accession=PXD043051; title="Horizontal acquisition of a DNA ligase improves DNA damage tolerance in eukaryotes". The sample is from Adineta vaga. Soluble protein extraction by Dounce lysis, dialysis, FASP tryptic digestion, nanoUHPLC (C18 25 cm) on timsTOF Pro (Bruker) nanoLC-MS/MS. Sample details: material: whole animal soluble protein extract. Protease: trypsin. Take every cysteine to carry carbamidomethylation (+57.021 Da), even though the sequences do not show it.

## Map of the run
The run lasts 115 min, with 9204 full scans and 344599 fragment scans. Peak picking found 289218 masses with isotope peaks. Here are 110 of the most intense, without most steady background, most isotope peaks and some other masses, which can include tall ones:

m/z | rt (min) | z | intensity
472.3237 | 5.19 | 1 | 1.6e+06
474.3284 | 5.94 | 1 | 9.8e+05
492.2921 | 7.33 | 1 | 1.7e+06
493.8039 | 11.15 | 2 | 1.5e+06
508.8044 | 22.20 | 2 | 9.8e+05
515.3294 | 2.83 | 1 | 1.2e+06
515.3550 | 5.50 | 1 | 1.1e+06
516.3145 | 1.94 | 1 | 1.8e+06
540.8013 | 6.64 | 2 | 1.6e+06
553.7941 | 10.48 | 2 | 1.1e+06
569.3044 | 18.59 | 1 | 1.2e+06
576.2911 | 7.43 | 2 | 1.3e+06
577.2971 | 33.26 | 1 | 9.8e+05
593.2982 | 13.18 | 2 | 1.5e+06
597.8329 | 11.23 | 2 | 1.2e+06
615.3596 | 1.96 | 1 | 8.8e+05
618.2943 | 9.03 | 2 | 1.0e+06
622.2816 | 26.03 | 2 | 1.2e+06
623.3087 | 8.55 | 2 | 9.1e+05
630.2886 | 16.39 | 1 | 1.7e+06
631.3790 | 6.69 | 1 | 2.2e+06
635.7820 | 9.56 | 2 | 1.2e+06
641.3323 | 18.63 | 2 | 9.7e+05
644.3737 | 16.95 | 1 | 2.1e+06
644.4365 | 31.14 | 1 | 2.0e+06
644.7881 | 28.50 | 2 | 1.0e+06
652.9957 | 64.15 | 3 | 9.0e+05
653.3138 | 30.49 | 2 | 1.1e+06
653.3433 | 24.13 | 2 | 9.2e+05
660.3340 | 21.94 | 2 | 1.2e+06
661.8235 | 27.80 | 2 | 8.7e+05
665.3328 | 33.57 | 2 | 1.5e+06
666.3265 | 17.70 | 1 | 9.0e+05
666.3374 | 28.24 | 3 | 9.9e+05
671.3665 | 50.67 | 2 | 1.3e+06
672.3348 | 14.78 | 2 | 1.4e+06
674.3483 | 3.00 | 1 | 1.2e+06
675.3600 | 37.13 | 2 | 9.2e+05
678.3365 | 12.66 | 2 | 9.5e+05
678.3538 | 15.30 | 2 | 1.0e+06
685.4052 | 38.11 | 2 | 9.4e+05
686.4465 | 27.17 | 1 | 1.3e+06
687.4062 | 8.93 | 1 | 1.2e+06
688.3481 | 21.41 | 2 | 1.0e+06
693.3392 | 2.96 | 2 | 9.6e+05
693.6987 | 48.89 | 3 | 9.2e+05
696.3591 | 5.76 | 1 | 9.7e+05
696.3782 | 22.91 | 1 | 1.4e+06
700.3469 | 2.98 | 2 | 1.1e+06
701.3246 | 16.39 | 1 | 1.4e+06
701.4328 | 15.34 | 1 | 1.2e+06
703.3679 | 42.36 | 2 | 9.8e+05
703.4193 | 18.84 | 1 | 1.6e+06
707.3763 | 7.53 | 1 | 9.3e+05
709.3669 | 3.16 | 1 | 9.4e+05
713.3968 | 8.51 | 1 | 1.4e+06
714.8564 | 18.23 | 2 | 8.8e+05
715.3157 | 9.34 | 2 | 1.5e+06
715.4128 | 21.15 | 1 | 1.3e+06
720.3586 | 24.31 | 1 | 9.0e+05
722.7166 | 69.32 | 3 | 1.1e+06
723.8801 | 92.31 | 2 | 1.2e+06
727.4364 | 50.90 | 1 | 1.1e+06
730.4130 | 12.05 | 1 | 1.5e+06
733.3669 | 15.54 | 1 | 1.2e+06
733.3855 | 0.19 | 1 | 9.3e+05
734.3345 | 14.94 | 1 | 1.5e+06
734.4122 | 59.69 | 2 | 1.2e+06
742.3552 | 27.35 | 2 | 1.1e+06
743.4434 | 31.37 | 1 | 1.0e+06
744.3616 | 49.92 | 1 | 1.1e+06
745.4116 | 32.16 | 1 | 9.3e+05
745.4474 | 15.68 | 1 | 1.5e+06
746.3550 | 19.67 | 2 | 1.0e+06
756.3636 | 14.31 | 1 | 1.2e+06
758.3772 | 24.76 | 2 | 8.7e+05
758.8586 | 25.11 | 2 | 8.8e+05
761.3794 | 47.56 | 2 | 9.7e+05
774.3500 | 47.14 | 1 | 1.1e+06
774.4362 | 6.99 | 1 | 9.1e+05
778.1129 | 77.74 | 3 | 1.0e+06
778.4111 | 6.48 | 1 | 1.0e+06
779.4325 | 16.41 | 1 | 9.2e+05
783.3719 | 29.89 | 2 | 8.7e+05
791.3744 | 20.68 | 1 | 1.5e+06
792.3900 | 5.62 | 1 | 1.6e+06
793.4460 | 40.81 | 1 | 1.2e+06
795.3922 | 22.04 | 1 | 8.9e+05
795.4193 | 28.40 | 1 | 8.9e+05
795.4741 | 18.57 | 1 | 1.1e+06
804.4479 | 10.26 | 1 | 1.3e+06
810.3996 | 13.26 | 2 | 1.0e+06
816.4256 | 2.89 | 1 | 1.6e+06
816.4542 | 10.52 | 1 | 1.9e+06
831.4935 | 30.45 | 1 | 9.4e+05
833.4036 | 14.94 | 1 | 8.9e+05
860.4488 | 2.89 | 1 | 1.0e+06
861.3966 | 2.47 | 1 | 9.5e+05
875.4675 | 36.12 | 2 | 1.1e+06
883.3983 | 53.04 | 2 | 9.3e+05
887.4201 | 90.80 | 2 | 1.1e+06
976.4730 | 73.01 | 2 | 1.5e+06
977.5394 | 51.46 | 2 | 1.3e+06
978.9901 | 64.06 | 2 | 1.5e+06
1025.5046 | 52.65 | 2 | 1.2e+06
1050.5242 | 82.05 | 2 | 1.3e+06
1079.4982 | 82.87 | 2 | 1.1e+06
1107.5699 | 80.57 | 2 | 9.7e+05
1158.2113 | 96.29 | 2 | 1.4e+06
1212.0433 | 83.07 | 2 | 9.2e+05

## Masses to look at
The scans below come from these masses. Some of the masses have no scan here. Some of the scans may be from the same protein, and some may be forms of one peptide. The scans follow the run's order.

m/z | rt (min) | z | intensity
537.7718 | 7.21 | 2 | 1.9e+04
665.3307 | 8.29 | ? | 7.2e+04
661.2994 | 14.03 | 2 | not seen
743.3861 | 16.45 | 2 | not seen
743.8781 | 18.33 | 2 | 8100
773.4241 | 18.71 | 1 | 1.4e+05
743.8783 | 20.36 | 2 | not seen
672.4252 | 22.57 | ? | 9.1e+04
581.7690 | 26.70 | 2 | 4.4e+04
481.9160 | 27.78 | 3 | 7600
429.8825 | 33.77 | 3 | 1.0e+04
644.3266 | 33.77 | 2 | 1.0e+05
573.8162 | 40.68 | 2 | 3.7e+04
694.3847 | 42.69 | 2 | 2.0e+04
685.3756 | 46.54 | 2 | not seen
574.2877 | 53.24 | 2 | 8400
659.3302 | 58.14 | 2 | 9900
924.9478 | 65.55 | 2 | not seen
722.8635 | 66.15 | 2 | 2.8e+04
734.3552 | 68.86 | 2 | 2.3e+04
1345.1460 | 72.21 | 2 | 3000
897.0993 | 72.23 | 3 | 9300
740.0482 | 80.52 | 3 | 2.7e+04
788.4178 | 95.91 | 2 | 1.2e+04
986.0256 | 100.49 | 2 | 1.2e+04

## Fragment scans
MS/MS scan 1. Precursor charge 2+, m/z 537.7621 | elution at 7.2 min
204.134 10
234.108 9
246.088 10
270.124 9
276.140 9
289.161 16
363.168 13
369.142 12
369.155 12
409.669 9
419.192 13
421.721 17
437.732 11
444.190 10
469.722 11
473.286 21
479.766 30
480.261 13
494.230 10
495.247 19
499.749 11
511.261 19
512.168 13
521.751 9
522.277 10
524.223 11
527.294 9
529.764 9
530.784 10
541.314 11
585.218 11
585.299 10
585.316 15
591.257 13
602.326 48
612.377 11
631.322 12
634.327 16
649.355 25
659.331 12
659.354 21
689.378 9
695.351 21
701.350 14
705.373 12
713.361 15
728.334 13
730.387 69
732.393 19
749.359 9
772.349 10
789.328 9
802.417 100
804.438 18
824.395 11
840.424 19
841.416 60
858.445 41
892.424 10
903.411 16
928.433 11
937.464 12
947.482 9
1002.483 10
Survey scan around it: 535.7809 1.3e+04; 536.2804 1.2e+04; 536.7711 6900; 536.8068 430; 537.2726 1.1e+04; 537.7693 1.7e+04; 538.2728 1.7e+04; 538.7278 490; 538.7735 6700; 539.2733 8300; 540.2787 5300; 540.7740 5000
Suggested sequence: SEQQELANR - good, 95%
From: a variant or close relative of PWWP domain-containing protein (EDS130_LOCUS18613, A0A814M5Y1, Adineta ricciae)
Fragment assignments: 289.161: y2 | 473.286: y4 | 585.218: b5-NH3 | 585.299: y5-NH3 | 602.326: y5 | 713.361: y6-NH3 | 730.387: y6 | 841.416: y7-NH3 | 858.445: y7

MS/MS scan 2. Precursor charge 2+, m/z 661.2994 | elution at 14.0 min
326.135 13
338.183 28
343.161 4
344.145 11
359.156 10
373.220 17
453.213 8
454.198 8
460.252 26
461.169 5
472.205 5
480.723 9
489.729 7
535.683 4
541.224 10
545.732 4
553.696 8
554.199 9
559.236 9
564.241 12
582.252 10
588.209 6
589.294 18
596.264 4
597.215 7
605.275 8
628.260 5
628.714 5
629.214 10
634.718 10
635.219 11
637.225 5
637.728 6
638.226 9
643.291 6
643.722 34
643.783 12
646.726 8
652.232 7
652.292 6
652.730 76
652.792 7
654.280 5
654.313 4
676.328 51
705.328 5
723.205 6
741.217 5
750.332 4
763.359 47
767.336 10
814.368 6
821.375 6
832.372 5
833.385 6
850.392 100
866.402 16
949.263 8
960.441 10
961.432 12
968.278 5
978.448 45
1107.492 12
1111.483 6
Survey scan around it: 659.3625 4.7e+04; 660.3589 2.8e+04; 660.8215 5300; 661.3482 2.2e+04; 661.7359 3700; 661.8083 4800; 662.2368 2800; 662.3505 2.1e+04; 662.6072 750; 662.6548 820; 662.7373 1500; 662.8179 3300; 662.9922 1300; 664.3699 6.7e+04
Suggested sequence: [+42.0106]-ATEQSSSESPTR - firm, 99%
From: PWWP domain-containing protein (EDS130_LOCUS18613, A0A814M5Y1, Adineta ricciae)
Fragment assignments: 326.135: b3-H2O | 344.145: b3 | 359.156: int. TEQ | 373.220: y3 | 454.198: b4-H2O | 460.252: y4 | 472.205: b4 | 480.723: y9-H2O^2 | 489.729: y9^2 | 541.224: b5-H2O | 545.732: y10-NH3^2 | 559.236: b5 | 589.294: y5 | 596.264: y11-NH3^2 | 628.260: b6-H2O | 652.292: prec-H2O^2 | 652.792: prec-H2O^2 M+1 | 676.328: y6 | 763.359: y7 | 832.372: y8-H2O | 850.392: y8 | 960.441: y9-H2O | 961.432: y9-NH3 | 978.448: y9 | 1107.492: y10

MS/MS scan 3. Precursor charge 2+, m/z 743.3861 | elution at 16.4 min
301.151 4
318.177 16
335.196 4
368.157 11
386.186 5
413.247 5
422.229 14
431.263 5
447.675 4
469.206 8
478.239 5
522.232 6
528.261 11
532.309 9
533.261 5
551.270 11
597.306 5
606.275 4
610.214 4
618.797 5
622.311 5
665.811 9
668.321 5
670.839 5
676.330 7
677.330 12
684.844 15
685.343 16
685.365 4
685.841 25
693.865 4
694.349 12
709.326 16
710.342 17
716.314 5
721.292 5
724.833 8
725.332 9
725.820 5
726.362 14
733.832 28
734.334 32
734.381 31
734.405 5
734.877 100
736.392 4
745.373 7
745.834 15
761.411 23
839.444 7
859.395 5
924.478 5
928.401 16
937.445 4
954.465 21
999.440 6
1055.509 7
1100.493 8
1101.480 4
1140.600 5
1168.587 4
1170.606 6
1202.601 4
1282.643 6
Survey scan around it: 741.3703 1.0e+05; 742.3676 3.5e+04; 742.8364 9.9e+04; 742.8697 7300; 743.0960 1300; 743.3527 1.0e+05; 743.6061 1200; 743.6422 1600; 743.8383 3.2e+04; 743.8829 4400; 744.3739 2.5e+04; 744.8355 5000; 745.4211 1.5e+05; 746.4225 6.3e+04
Suggested sequence: QRPSQEIDTLNGK - firm, 99%
From: Spectrin beta chain (EDS130_LOCUS23648, A0A814U5V8, Adineta ricciae)
Fragment assignments: 301.151: y3-NH3 | 318.177: y3 | 431.263: y4 | 528.261: b9^2 | 532.309: y5 | 597.306: b5 | 670.839: y12-NH3^2 | 709.326: b6-NH3 | 726.362: b6 | 734.381: prec-H2O^2 | 734.877: prec-NH3^2 | 839.444: b7 | 937.445: b8-NH3 | 954.465: b8 | 1055.509: b9 | 1140.600: a10 | 1168.587: b10 | 1282.643: b11

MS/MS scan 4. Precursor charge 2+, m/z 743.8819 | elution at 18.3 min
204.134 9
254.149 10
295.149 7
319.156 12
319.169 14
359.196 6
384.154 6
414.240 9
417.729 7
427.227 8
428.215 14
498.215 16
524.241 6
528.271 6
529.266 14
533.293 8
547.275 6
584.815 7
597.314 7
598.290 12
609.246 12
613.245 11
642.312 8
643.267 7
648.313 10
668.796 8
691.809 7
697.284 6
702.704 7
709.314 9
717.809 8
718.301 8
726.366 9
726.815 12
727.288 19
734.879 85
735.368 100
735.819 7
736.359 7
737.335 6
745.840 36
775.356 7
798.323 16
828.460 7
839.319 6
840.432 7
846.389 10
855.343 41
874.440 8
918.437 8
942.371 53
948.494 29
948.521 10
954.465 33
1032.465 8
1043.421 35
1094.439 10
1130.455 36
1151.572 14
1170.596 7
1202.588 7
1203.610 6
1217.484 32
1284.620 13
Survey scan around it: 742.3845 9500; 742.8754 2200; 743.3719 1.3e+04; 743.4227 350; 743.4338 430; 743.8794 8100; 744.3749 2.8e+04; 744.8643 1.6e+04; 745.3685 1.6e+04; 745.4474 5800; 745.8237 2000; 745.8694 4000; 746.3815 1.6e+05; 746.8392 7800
Relative to scan 3, the neutral mass is about 0.99 Da heavier. Recurring here: scan 3's b5, b6 and b8. Moved by the same mass: scan 3's y5 to 533.293.
Suggested sequence: QRPSQEIDTLN[+0.9840]GK - fair, 80%
From: Spectrin beta chain (EDS130_LOCUS23648, A0A814U5V8, Adineta ricciae), if the peptide is right
Fragment assignments: 204.134: y2 | 319.156: y3 | 533.293: y5 | 597.314: b5 | 642.312: b11^2 | 648.313: y6 | 709.314: b6-NH3 | 726.366: b6 | 734.879: prec-H2O^2 | 735.368: prec-NH3^2 | 954.465: b8 | 1151.572: b10-NH3 | 1202.588: y11

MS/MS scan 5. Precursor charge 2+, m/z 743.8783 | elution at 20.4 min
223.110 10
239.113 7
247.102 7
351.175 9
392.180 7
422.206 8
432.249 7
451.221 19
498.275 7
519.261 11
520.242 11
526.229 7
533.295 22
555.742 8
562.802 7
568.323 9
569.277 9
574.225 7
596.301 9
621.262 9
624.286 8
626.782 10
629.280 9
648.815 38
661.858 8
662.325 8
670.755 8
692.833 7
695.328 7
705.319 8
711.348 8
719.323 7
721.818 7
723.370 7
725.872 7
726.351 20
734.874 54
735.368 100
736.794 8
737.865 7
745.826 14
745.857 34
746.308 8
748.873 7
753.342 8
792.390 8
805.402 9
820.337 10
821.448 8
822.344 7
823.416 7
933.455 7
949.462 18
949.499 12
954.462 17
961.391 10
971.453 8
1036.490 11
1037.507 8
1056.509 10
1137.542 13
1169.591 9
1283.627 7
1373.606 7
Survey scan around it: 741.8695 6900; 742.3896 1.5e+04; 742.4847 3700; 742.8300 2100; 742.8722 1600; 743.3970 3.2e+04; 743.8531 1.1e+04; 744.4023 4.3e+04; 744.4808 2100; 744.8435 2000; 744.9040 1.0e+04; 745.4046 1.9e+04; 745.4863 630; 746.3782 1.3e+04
Suggested sequence: QRPSQEIDTLN[+0.9840]GK - speculative, 30%
From: Spectrin beta chain (EDS130_LOCUS23648, A0A814U5V8, Adineta ricciae), if the peptide is right
Fragment assignments: 432.249: y4 | 519.261: b9-H2O^2 | 533.295: y5 | 662.325: b12-NH3^2 | 726.351: b6 | 734.874: prec-H2O^2 | 735.368: prec-NH3^2 | 954.462: b8 | 1037.507: b9-H2O | 1283.627: b11

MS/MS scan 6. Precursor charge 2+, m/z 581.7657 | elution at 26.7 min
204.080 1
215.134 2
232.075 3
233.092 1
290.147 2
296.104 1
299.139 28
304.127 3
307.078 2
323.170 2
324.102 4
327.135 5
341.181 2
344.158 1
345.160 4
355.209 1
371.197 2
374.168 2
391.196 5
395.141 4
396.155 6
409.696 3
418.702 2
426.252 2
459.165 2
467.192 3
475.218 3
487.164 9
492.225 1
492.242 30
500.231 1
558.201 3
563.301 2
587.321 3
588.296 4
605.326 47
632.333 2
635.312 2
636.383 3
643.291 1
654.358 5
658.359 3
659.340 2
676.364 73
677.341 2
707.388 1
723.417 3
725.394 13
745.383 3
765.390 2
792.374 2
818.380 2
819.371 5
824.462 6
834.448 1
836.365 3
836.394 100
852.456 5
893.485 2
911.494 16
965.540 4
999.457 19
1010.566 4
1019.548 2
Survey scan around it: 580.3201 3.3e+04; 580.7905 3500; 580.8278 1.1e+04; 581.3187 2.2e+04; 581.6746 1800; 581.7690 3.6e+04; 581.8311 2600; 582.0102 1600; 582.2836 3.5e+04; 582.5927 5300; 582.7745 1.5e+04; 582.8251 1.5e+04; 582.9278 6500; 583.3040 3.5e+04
Suggested sequence: unknown

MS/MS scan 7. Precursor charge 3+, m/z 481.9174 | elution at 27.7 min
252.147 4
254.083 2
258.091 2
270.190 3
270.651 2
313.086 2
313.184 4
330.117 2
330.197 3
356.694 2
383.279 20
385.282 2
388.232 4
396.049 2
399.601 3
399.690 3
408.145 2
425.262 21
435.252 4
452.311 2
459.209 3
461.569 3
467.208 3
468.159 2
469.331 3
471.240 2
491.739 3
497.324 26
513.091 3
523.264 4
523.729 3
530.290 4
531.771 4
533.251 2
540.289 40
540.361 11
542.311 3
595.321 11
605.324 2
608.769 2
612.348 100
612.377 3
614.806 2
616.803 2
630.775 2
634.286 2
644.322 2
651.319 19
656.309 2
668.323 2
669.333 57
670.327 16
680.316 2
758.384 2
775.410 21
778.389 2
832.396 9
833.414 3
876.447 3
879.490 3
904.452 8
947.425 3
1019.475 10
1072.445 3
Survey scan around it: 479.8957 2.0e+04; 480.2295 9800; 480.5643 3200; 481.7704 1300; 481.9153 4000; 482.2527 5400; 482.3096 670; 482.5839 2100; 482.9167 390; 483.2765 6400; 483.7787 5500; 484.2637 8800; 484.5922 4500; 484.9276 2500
Suggested sequence: RLLNDYEDLHR - firm, 99%
From: Spectrin beta chain (EDS130_LOCUS23648, A0A814U5V8, Adineta ricciae)
Fragment assignments: 270.190: b2 | 270.651: y4^2 | 383.279: b3 | 425.262: y3 | 497.324: b4 | 523.264: y4-NH3 | 540.289: y4 | 595.321: b5-NH3 | 612.348: b5 | 644.322: y10^2 | 651.319: y5-H2O | 669.333: y5 | 758.384: b6-NH3 | 775.410: b6 | 832.396: y6 | 904.452: b7 | 947.425: y7 | 1019.475: b8

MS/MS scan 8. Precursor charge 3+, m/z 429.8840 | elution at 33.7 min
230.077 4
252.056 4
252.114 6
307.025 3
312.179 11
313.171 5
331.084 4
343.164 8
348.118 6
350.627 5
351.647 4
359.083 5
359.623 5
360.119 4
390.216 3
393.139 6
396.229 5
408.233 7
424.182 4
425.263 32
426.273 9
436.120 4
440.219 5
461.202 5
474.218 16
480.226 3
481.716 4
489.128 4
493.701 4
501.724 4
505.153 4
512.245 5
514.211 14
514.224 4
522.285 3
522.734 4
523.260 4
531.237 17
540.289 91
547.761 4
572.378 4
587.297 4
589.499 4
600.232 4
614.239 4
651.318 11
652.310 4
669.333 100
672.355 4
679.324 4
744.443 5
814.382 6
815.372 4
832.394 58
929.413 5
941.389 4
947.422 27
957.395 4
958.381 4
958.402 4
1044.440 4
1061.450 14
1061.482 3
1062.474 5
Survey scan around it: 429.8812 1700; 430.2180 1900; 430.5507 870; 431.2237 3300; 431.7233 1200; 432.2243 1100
Against scan 7, this peptide measures about 156.10 Da lighter. Recurring here: that scan's y3, y4, y5, y6 and y7.
Suggested sequence: LLNDYEDLHR - firm, 99%
From: Spectrin beta chain (EDS130_LOCUS23648, A0A814U5V8, Adineta ricciae)
Fragment assignments: 230.077: int. ND | 312.179: y2 | 343.164: int. LND | 393.139: int. NDY | 408.233: y3-NH3 | 425.263: y3 | 474.218: y7^2 | 523.260: y4-NH3 | 531.237: y8^2 | 540.289: y4 | 651.318: y5-H2O | 652.310: y5-NH3 | 669.333: y5 | 814.382: y6-H2O | 815.372: y6-NH3 | 832.394: y6 | 929.413: y7-H2O | 947.422: y7 | 1044.440: y8-NH3

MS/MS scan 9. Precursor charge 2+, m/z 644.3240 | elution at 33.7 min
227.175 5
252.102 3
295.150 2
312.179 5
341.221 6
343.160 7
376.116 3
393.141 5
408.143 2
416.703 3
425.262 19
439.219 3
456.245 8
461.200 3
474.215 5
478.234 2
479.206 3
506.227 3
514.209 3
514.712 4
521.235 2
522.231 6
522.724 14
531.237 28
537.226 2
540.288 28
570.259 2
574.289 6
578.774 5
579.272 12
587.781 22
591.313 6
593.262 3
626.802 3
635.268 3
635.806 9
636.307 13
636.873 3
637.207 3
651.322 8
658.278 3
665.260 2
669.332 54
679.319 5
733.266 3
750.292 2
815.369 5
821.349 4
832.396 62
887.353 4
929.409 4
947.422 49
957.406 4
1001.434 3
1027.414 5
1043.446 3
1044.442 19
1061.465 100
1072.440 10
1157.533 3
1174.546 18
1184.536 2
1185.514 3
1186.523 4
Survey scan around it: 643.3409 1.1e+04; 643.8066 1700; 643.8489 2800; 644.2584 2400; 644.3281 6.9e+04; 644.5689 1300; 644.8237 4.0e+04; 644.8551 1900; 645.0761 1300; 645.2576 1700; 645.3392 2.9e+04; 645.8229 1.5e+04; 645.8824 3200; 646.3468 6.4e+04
Same neutral mass as scan 8, in a different charge state and at about the same time. Recurring here: that scan's y2, y3, y4, y5, y6, y7, y7^2 and y8^2.
Suggested sequence: LLNDYEDLHR - firm, 99%
From: Spectrin beta chain (EDS130_LOCUS23648, A0A814U5V8, Adineta ricciae)
Fragment assignments: 227.175: b2 | 295.150: y2-NH3 | 312.179: y2 | 341.221: b3 | 343.160: int. LND | 393.141: int. NDY | 408.143: int. DYE | 416.703: y6^2 | 425.262: y3 | 439.219: b4-NH3 | 456.245: b4 | 474.215: y7^2 | 506.227: int. LNDY | 522.231: y8-H2O^2 | 522.724: y8-NH3^2 | 531.237: y8^2 | 540.288: y4 | 578.774: y9-H2O^2 | 579.272: y9-NH3^2 | 587.781: y9^2 | 635.806: prec-NH3^2 | 636.307: prec-NH3^2 M+1 | 651.322: y5-H2O | 669.332: y5 | 815.369: y6-NH3 | 832.396: y6 | 929.409: y7-H2O | 947.422: y7 | 1043.446: y8-H2O | 1044.442: y8-NH3 | 1061.465: y8 | 1157.533: y9-NH3 | 1174.546: y9

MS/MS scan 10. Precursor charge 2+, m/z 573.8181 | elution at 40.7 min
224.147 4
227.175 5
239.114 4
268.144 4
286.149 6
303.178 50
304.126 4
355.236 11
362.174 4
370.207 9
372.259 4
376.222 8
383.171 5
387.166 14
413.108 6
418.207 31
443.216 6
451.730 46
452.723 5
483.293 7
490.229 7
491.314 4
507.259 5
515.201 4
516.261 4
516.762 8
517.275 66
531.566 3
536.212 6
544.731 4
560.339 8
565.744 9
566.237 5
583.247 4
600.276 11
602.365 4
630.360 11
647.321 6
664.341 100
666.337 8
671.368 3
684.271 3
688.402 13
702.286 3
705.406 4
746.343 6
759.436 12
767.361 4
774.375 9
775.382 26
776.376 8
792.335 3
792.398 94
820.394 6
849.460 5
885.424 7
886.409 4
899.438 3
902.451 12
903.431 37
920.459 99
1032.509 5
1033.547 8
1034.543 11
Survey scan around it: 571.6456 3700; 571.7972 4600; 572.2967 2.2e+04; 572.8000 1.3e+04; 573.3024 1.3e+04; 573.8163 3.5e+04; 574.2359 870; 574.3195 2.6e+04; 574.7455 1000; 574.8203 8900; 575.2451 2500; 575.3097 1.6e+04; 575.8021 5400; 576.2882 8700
Suggested sequence: LLQQFVDQR - firm, 99%
From: Spectrin beta chain (EDS130_LOCUS23648, A0A814U5V8, Adineta ricciae)
Fragment assignments: 227.175: b2 | 286.149: y2-NH3 | 303.178: y2 | 355.236: b3 | 362.174: int. FVD | 370.207: int. LQQ | 418.207: y3 | 451.730: y7-H2O^2 | 483.293: b4 | 490.229: int. QFVD | 517.275: y4 | 602.365: a5 | 630.360: b5 | 647.321: y5-NH3 | 664.341: y5 | 775.382: y6-NH3 | 792.398: y6 | 902.451: y7-H2O | 903.431: y7-NH3 | 920.459: y7 | 1033.547: y8 | 1034.543: y8 M+1

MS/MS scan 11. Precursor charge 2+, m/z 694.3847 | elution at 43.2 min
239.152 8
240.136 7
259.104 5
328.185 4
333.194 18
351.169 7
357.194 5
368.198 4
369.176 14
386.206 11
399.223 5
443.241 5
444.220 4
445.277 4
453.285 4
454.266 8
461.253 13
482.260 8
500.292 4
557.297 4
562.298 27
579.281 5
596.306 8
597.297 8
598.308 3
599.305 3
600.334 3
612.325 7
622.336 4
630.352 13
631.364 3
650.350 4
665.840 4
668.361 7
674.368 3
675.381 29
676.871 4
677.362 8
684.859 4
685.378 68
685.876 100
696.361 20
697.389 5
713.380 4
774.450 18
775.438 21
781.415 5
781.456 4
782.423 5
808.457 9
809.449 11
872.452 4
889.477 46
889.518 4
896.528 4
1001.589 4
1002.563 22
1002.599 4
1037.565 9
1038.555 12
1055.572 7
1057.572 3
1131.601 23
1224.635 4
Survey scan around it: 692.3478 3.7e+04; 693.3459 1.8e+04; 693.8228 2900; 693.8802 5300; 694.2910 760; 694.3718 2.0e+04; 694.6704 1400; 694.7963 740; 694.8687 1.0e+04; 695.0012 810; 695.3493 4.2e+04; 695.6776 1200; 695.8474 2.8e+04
Suggested sequence: QKEIDVITQWK - tentative, 50% or QKEIDVLTQWK - tentative, 50%
These differ only by I and L, which have the same mass.
From: Spectrin beta chain (EDS130_LOCUS23648, A0A814U5V8, Adineta ricciae)
Fragment assignments (best match): 239.152: b2-H2O | 240.136: b2-NH3 | 328.185: int. IDV | 333.194: y2 | 357.194: b6^2 | 368.198: b3-H2O | 369.176: b3-NH3 | 386.206: b3 | 443.241: y3-H2O | 444.220: y3-NH3 | 461.253: y3 | 482.260: b4-NH3 | 557.297: y9-H2O^2 | 562.298: y4 | 596.306: b5-H2O | 612.325: b10-H2O^2 | 630.352: y10^2 | 675.381: y5 | 685.378: prec-H2O^2 | 685.876: prec-NH3^2 | 696.361: b6-NH3 | 713.380: b6 | 774.450: y6 | 808.457: b7-H2O | 809.449: b7-NH3 | 872.452: y7-NH3 | 889.477: y7 | 1002.563: y8 | 1037.565: b9-H2O | 1038.555: b9-NH3 | 1055.572: b9 | 1131.601: y9 | 1224.635: b10-NH3

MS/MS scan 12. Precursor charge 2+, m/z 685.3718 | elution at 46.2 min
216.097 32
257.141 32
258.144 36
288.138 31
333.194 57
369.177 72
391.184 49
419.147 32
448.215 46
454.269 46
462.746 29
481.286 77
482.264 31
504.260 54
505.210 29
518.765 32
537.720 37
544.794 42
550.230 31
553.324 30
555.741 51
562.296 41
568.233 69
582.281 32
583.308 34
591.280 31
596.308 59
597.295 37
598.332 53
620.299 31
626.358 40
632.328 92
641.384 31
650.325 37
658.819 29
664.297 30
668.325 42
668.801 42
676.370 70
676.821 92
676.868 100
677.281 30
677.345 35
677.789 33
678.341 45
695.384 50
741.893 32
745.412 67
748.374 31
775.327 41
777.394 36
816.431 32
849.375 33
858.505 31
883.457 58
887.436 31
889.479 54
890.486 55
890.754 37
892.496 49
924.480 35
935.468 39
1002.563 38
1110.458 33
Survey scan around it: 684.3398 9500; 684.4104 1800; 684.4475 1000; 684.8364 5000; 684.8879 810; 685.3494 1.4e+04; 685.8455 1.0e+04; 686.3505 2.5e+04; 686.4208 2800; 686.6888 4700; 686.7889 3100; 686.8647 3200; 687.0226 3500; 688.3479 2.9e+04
Suggested sequence: QKE[-18.0106]IDVITQWK - tentative, 40% or QKE[-18.0106]IDVLTQWK - tentative, 40%
These differ only by I and L, which have the same mass.
From: Spectrin beta chain (EDS130_LOCUS23648, A0A814U5V8, Adineta ricciae)
Fragment assignments (best match): 333.194: y2 | 481.286: b4 | 562.296: y4 | 596.308: b5 | 676.370: prec-H2O^2 | 676.868: prec-NH3^2 | 678.341: b6-NH3 | 695.384: b6 | 889.479: y7 | 890.486: y7 M+1 | 892.496: b8-NH3 | 1002.563: y8

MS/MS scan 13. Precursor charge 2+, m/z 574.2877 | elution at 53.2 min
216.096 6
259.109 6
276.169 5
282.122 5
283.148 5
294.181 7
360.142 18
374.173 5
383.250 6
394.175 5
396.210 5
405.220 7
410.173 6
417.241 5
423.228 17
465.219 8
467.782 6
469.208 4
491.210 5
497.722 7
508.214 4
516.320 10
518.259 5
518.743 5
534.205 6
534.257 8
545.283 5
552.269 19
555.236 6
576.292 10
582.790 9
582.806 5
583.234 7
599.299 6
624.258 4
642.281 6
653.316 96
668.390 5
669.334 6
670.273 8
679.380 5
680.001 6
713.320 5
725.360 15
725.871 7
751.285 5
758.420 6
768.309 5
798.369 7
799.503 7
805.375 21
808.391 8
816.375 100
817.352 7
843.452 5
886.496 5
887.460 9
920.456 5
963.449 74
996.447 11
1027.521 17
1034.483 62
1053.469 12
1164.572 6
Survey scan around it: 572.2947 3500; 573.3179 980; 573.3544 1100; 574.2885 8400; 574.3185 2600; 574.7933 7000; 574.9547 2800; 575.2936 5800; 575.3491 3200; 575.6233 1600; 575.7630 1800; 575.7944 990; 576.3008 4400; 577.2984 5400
Suggested sequence: LAFYTEEFK - firm, 99%
From: Spectrin beta chain (EDS130_LOCUS23648, A0A814U5V8, Adineta ricciae)
Fragment assignments: 276.169: y2-H2O | 294.181: y2 | 360.142: int. TEE | 405.220: y3-H2O | 423.228: y3 | 534.257: y4-H2O | 552.269: y4 | 653.316: y5 | 725.360: b6 | 798.369: y6-H2O | 816.375: y6 | 963.449: y7 | 1034.483: y8

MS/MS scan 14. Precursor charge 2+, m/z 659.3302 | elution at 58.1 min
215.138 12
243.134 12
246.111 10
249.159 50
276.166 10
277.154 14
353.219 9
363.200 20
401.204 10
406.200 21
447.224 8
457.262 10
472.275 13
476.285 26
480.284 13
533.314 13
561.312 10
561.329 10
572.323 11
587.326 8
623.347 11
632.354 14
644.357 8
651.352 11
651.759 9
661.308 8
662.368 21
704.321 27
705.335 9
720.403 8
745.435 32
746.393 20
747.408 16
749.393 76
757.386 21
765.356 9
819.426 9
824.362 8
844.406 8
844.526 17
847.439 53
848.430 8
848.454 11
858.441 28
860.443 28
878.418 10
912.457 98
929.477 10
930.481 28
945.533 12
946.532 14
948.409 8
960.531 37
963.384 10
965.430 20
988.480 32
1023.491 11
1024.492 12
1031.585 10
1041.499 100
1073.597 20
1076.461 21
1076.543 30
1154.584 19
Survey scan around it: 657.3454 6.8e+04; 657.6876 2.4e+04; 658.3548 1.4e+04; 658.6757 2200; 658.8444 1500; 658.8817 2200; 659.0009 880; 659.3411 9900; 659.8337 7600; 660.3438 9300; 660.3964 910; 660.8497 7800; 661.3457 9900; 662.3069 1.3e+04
Suggested sequence: YLEYSWISTR - firm, 99%
From: PWWP domain-containing protein (EDS130_LOCUS18613, A0A814M5Y1, Adineta ricciae)
Fragment assignments: 249.159: a2 | 276.166: y2 | 277.154: b2 | 363.200: y3 | 406.200: b3 | 476.285: y4 | 644.357: y5-H2O | 662.368: y5 | 749.393: y6 | 824.362: b6-H2O | 912.457: y7 | 1023.491: y8-H2O | 1024.492: b8-H2O | 1041.499: y8 | 1154.584: y9

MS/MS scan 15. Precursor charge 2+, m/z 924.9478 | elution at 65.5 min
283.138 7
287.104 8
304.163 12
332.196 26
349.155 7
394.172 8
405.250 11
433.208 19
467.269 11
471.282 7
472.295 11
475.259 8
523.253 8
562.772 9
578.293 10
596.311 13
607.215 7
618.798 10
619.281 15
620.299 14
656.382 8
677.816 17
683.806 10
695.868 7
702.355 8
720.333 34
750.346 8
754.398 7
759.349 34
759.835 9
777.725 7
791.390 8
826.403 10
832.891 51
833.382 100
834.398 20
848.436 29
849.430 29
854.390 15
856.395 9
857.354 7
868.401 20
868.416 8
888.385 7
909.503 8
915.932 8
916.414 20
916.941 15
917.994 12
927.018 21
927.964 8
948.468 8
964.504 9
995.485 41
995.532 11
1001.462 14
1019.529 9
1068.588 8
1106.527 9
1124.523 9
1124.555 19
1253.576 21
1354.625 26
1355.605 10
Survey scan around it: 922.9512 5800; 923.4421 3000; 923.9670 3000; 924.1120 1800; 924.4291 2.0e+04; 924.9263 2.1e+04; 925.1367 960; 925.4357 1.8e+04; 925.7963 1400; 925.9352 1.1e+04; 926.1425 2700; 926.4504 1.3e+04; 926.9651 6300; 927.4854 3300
Relative to scan 13, this peptide measures about 701.32 Da heavier. Shifted by that mass: that scan's y2 to 995.485 (y7 here), y3 to 1124.523 (y8 here), y4 to 1253.576 (y9 here), y5 to 1354.625 (y10 here).
Suggested sequence: LAFYTEEFKTWEER - firm, 99%
From: Spectrin beta chain (EDS130_LOCUS23648, A0A814U5V8, Adineta ricciae)
Fragment assignments: 304.163: y2 | 332.196: b3 | 433.208: y3 | 562.772: y8^2 | 578.293: b5-H2O | 596.311: b5 | 619.281: y4 | 677.816: y10^2 | 720.333: y5 | 750.346: y11-H2O^2 | 759.349: y11^2 | 832.891: y12^2 | 848.436: y6 | 854.390: b7 | 868.401: y13^2 | 915.932: prec-H2O^2 | 916.414: prec-NH3^2 | 995.485: y7 | 1001.462: b8 | 1106.527: y8-H2O | 1124.523: y8 | 1253.576: y9 | 1354.625: y10

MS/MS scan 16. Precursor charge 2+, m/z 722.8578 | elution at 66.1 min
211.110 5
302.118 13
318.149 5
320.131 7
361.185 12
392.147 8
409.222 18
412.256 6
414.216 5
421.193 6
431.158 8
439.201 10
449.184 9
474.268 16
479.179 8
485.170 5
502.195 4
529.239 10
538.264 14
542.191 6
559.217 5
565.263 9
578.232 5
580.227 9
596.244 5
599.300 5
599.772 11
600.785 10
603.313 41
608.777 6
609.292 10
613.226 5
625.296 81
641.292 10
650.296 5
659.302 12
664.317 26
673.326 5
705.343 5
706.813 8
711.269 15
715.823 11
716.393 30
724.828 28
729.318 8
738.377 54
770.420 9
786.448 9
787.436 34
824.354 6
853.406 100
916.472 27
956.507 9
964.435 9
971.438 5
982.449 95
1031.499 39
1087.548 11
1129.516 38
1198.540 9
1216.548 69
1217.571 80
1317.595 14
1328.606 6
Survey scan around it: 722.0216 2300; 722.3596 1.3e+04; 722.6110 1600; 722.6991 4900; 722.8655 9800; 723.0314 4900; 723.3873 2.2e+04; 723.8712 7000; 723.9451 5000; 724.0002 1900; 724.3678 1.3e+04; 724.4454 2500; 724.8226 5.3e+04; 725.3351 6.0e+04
Suggested sequence: VQWDEAIELADR - firm, 99%
From: PWWP domain-containing protein (EDS130_LOCUS18613, A0A814M5Y1, Adineta ricciae)
Fragment assignments: 211.110: b2-NH3 | 361.185: y3 | 414.216: b3 | 431.158: int. WDE | 474.268: y4 | 502.195: int. WDEA | 529.239: b4 | 559.217: int. QWDE | 600.785: y10-NH3^2 | 603.313: y5 | 609.292: y10^2 | 664.317: y11-H2O^2 | 673.326: y11^2 | 716.393: y6 | 729.318: b6 | 787.436: y7 | 916.472: y8 | 971.438: b8 | 1031.499: y9 | 1217.571: y10 | 1328.606: y11-NH3

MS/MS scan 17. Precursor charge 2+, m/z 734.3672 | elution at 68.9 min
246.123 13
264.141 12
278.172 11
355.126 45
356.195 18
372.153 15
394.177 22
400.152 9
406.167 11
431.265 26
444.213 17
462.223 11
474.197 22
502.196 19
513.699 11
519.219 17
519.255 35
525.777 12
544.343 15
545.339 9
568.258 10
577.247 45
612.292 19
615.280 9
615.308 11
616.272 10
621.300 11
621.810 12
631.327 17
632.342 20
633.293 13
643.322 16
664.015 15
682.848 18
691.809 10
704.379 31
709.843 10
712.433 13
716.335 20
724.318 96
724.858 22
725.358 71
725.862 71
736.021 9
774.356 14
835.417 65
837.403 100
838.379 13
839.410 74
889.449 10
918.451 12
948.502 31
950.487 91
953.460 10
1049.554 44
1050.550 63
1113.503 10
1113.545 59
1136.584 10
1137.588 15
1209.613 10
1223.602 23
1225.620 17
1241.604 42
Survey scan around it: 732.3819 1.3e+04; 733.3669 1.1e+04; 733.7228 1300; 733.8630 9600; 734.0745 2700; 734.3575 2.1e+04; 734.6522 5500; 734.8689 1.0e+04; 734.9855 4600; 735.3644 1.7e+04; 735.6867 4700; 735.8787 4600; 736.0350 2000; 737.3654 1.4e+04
Suggested sequence: QENFIMCINLGK picked at isotope +1 - firm, 99%
From: Spectrin beta chain (EDS130_LOCUS23648, A0A814U5V8, Adineta ricciae)
Fragment assignments: 355.126: b3-NH3 | 372.153: b3 | 431.265: y4 | 502.196: b4-NH3 | 519.219: b4 | 544.343: y5 | 615.280: b5-NH3 | 704.379: y6 | 724.858: prec-H2O^2 | 725.358: prec-NH3^2 | 725.862: prec-NH3^2 M+1 | 835.417: y7 | 948.502: y8 | 1209.613: y10

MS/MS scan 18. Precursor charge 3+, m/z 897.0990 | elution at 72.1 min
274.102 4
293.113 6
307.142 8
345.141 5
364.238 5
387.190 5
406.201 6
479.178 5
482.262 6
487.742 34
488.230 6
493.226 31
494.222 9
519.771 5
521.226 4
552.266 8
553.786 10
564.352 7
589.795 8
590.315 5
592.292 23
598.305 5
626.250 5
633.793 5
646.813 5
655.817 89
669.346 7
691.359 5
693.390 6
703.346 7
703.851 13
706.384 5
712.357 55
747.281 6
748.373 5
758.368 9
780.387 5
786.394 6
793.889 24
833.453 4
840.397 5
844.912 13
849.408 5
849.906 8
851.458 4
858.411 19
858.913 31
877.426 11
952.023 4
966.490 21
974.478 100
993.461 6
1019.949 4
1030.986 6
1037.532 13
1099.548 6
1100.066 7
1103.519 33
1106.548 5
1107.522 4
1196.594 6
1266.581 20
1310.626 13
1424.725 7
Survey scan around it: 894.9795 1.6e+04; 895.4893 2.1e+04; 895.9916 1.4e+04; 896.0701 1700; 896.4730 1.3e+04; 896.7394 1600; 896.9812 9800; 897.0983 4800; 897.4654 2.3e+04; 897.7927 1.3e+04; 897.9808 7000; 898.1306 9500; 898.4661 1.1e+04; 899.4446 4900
Suggested sequence: TIQ[-17.0265]PVESIDASGELYEPGDIVWCK - speculative, 35%
From: PWWP domain-containing protein (EDS130_LOCUS18613, A0A814M5Y1, Adineta ricciae), if the peptide is right
Fragment assignments: 274.102: int. DAS | 293.113: int. YE | 307.142: y2 | 345.141: int. ASGE | 387.190: int. SIDA | 406.201: b4-NH3 | 482.262: int. PGDIV | 487.742: y8^2 | 493.226: y3 | 552.266: y9^2 | 592.292: y4 | 633.793: y10^2 | 833.453: b8-H2O | 851.458: b8 | 877.426: y7 | 966.490: b9 | 974.478: y8 | 1037.532: b10 | 1103.519: y9 | 1106.548: b11-H2O | 1107.522: b11-NH3 | 1266.581: y10 | 1310.626: b13

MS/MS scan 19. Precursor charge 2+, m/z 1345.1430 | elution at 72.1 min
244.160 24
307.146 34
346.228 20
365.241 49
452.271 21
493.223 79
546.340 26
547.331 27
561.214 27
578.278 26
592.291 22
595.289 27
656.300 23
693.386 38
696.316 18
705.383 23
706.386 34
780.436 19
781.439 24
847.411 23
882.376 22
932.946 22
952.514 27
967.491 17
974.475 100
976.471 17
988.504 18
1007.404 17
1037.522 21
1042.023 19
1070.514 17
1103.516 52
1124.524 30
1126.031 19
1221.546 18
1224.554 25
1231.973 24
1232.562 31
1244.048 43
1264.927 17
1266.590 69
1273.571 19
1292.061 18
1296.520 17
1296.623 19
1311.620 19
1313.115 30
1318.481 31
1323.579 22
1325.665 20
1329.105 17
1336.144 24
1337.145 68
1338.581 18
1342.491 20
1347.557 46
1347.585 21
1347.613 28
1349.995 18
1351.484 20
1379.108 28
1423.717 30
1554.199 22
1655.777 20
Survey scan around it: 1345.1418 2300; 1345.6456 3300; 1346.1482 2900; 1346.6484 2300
Suggested sequence: TIQ[-17.0265]PVESIDASGELYEPGDIVWCK - speculative, 35%
From: PWWP domain-containing protein (EDS130_LOCUS18613, A0A814M5Y1, Adineta ricciae), if the peptide is right
Fragment assignments: 307.146: y2 | 493.223: y3 | 592.291: y4 | 705.383: y5 | 974.475: y8 | 976.471: y17^2 | 1037.522: b10 | 1103.516: y9 | 1266.590: y10 | 1336.144: prec-H2O^2 | 1423.717: b14

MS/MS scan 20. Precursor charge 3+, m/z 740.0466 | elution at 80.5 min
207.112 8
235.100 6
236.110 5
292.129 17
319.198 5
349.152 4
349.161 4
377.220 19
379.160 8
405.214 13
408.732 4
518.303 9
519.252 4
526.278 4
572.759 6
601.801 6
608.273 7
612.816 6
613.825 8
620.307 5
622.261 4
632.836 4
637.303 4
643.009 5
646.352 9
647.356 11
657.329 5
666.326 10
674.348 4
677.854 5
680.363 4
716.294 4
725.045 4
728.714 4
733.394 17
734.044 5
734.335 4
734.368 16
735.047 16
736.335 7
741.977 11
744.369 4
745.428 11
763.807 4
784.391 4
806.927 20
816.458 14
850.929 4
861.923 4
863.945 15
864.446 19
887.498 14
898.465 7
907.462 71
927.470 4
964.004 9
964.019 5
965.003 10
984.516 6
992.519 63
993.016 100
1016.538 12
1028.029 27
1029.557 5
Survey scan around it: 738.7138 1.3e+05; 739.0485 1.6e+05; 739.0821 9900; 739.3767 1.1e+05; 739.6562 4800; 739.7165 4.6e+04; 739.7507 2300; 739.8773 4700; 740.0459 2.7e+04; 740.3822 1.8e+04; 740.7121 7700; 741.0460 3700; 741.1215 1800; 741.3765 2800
Suggested sequence: YAGLSNFIQHAEAAVQQAATK - firm, 99%
From: PWWP domain-containing protein (EDS130_LOCUS18613, A0A814M5Y1, Adineta ricciae)
Fragment assignments: 207.112: a2 | 292.129: b3 | 319.198: y3 | 349.152: int. SNF | 377.220: a4 | 405.214: b4 | 408.732: y8^2 | 526.278: int. FIQH | 601.801: b11^2 | 612.816: y12^2 | 643.009: y18^3 | 646.352: y6 | 666.326: b12^2 | 733.394: y14^2 | 734.044: prec-H2O^3 | 734.368: prec-NH3^3 | 736.335: b7-NH3 | 745.428: y7 | 806.927: y15^2 | 816.458: y8 | 850.929: b16^2 | 863.945: y16^2 | 864.446: y16^2 M+1 | 887.498: y9 | 898.465: y17-H2O^2 | 907.462: y17^2 | 964.004: y18^2 | 992.519: y19^2 | 993.016: y19^2 M+1 | 1016.538: y10 | 1028.029: y20^2

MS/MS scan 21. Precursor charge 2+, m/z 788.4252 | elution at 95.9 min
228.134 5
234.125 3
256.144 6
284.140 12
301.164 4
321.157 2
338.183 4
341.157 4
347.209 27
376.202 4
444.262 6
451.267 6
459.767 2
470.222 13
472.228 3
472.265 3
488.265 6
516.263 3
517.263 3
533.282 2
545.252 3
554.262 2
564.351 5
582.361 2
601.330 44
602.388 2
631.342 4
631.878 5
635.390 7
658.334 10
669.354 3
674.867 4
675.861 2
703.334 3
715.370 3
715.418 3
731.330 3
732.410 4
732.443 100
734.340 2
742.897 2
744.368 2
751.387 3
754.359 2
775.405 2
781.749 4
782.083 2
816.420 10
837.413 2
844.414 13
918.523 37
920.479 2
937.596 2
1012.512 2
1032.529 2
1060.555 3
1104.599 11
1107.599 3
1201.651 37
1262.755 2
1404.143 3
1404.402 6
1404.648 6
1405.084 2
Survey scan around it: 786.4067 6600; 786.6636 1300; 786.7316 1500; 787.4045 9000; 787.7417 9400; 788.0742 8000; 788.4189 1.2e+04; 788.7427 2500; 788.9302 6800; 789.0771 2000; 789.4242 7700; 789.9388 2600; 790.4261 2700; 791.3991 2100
Suggested sequence: LGGFPWWPALIYR - firm, 99%
From: PWWP domain-containing protein (EDS130_LOCUS18613, A0A814M5Y1, Adineta ricciae)
Fragment assignments: 228.134: b3 | 256.144: int. PW-CO | 284.140: int. PW | 321.157: y2-NH3 | 338.183: y2 | 451.267: y3 | 459.767: y7^2 | 470.222: int. PWW | 564.351: y4 | 601.330: y9^2 | 635.390: y5 | 658.334: b6 | 674.867: y10^2 | 715.418: y6-NH3 | 732.443: y6 | 816.420: a7 | 844.414: b7 | 918.523: y7 | 1012.512: b9 | 1104.599: y8 | 1201.651: y9

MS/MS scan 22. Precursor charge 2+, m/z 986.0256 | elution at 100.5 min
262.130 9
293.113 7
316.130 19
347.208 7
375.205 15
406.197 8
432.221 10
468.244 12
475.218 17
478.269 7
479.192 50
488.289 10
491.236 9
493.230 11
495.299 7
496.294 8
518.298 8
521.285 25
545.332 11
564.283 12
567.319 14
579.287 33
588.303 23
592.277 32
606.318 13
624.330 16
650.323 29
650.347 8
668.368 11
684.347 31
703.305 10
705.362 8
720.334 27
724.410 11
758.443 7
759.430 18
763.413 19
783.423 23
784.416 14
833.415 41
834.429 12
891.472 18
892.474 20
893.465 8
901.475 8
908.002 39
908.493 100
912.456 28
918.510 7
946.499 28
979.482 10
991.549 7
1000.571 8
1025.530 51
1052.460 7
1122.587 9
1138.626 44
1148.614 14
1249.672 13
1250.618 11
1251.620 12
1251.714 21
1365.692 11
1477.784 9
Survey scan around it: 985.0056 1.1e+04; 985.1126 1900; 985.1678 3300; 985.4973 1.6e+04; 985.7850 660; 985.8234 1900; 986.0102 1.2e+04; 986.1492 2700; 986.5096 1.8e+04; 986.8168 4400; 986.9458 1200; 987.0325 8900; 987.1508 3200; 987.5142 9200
Suggested sequence: WEYLQLILEVYQFAR - firm, 99%
From: Spectrin beta chain (EDS130_LOCUS23648, A0A814U5V8, Adineta ricciae)
Fragment assignments: 316.130: b2 | 479.192: b3 | 518.298: int. YLQL | 521.285: y4 | 564.283: a4 | 592.277: b4 | 684.347: y5 | 703.305: b5-NH3 | 720.334: b5 | 783.423: y6 | 833.415: b6 | 912.456: y7 | 918.510: a7 | 946.499: b7 | 1025.530: y8 | 1138.626: y9 | 1251.714: y10
Looks chimeric with: EYISLLEMVQLAFQER (2+, m/z 985.01): 293.113: b2 | 406.197: b3 | 432.221: y3 | 493.230: b4 | 579.287: y4 | 606.318: b5 | 650.323: y5 | 763.413: y6 | 891.472: y7 | 979.482: b8 | 1250.618: y10

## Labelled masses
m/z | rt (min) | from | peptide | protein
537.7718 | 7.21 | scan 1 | SEQQELANR | a variant or close relative of PWWP domain-containing protein (A0A814M5Y1)
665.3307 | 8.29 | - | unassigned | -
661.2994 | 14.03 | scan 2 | [+42.0106]-ATEQSSSESPTR | PWWP domain-containing protein (A0A814M5Y1)
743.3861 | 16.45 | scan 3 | QRPSQEIDTLNGK | Spectrin beta chain (A0A814U5V8)
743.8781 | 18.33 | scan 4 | QRPSQEIDTLN[+0.9840]GK (uncertain) | Spectrin beta chain (A0A814U5V8), if the peptide is right
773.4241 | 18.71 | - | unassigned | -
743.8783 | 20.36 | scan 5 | QRPSQEIDTLN[+0.9840]GK (only a guess) | Spectrin beta chain (A0A814U5V8), if the peptide is right
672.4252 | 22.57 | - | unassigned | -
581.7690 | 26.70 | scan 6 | unassigned | -
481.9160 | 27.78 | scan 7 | RLLNDYEDLHR | Spectrin beta chain (A0A814U5V8)
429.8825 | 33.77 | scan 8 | LLNDYEDLHR | Spectrin beta chain (A0A814U5V8)
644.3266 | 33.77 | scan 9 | LLNDYEDLHR | Spectrin beta chain (A0A814U5V8)
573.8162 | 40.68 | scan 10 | LLQQFVDQR | Spectrin beta chain (A0A814U5V8)
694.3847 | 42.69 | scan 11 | QKEIDVITQWK (I or L uncertain) | Spectrin beta chain (A0A814U5V8)
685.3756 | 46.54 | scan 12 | QKE[-18.0106]IDVITQWK (I or L uncertain) | Spectrin beta chain (A0A814U5V8)
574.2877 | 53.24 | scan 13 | LAFYTEEFK | Spectrin beta chain (A0A814U5V8)
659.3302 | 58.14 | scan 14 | YLEYSWISTR | PWWP domain-containing protein (A0A814M5Y1)
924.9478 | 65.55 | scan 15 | LAFYTEEFKTWEER | Spectrin beta chain (A0A814U5V8)
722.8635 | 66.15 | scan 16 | VQWDEAIELADR | PWWP domain-containing protein (A0A814M5Y1)
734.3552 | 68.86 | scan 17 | QENFIMCINLGK picked at isotope +1 | Spectrin beta chain (A0A814U5V8)
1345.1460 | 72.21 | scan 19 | TIQ[-17.0265]PVESIDASGELYEPGDIVWCK (only a guess) | PWWP domain-containing protein (A0A814M5Y1), if the peptide is right
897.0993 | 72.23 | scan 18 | TIQ[-17.0265]PVESIDASGELYEPGDIVWCK (only a guess) | PWWP domain-containing protein (A0A814M5Y1), if the peptide is right
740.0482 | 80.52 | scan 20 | YAGLSNFIQHAEAAVQQAATK | PWWP domain-containing protein (A0A814M5Y1)
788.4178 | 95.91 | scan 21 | LGGFPWWPALIYR | PWWP domain-containing protein (A0A814M5Y1)
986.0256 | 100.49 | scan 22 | WEYLQLILEVYQFAR | Spectrin beta chain (A0A814U5V8)

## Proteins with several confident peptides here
- Scans 1, 2, 14, 16, 20 and 21: 6 peptides of PWWP domain-containing protein (EDS130_LOCUS18613, A0A814M5Y1, Adineta ricciae) or of its close relatives. Scans 18 and 19 may belong here too.
- Scans 3, 7, 8, 9, 10, 11, 12, 13, 15, 17 and 22: 9 peptides of Spectrin beta chain (EDS130_LOCUS23648, A0A814U5V8, Adineta ricciae). These scans cover residues 1957-1976, 1978-1988, 2037-2048, 2083-2097, 2171-2184 and 2214-2226 of its 2428 residues. Scans 4 and 5 may belong here too.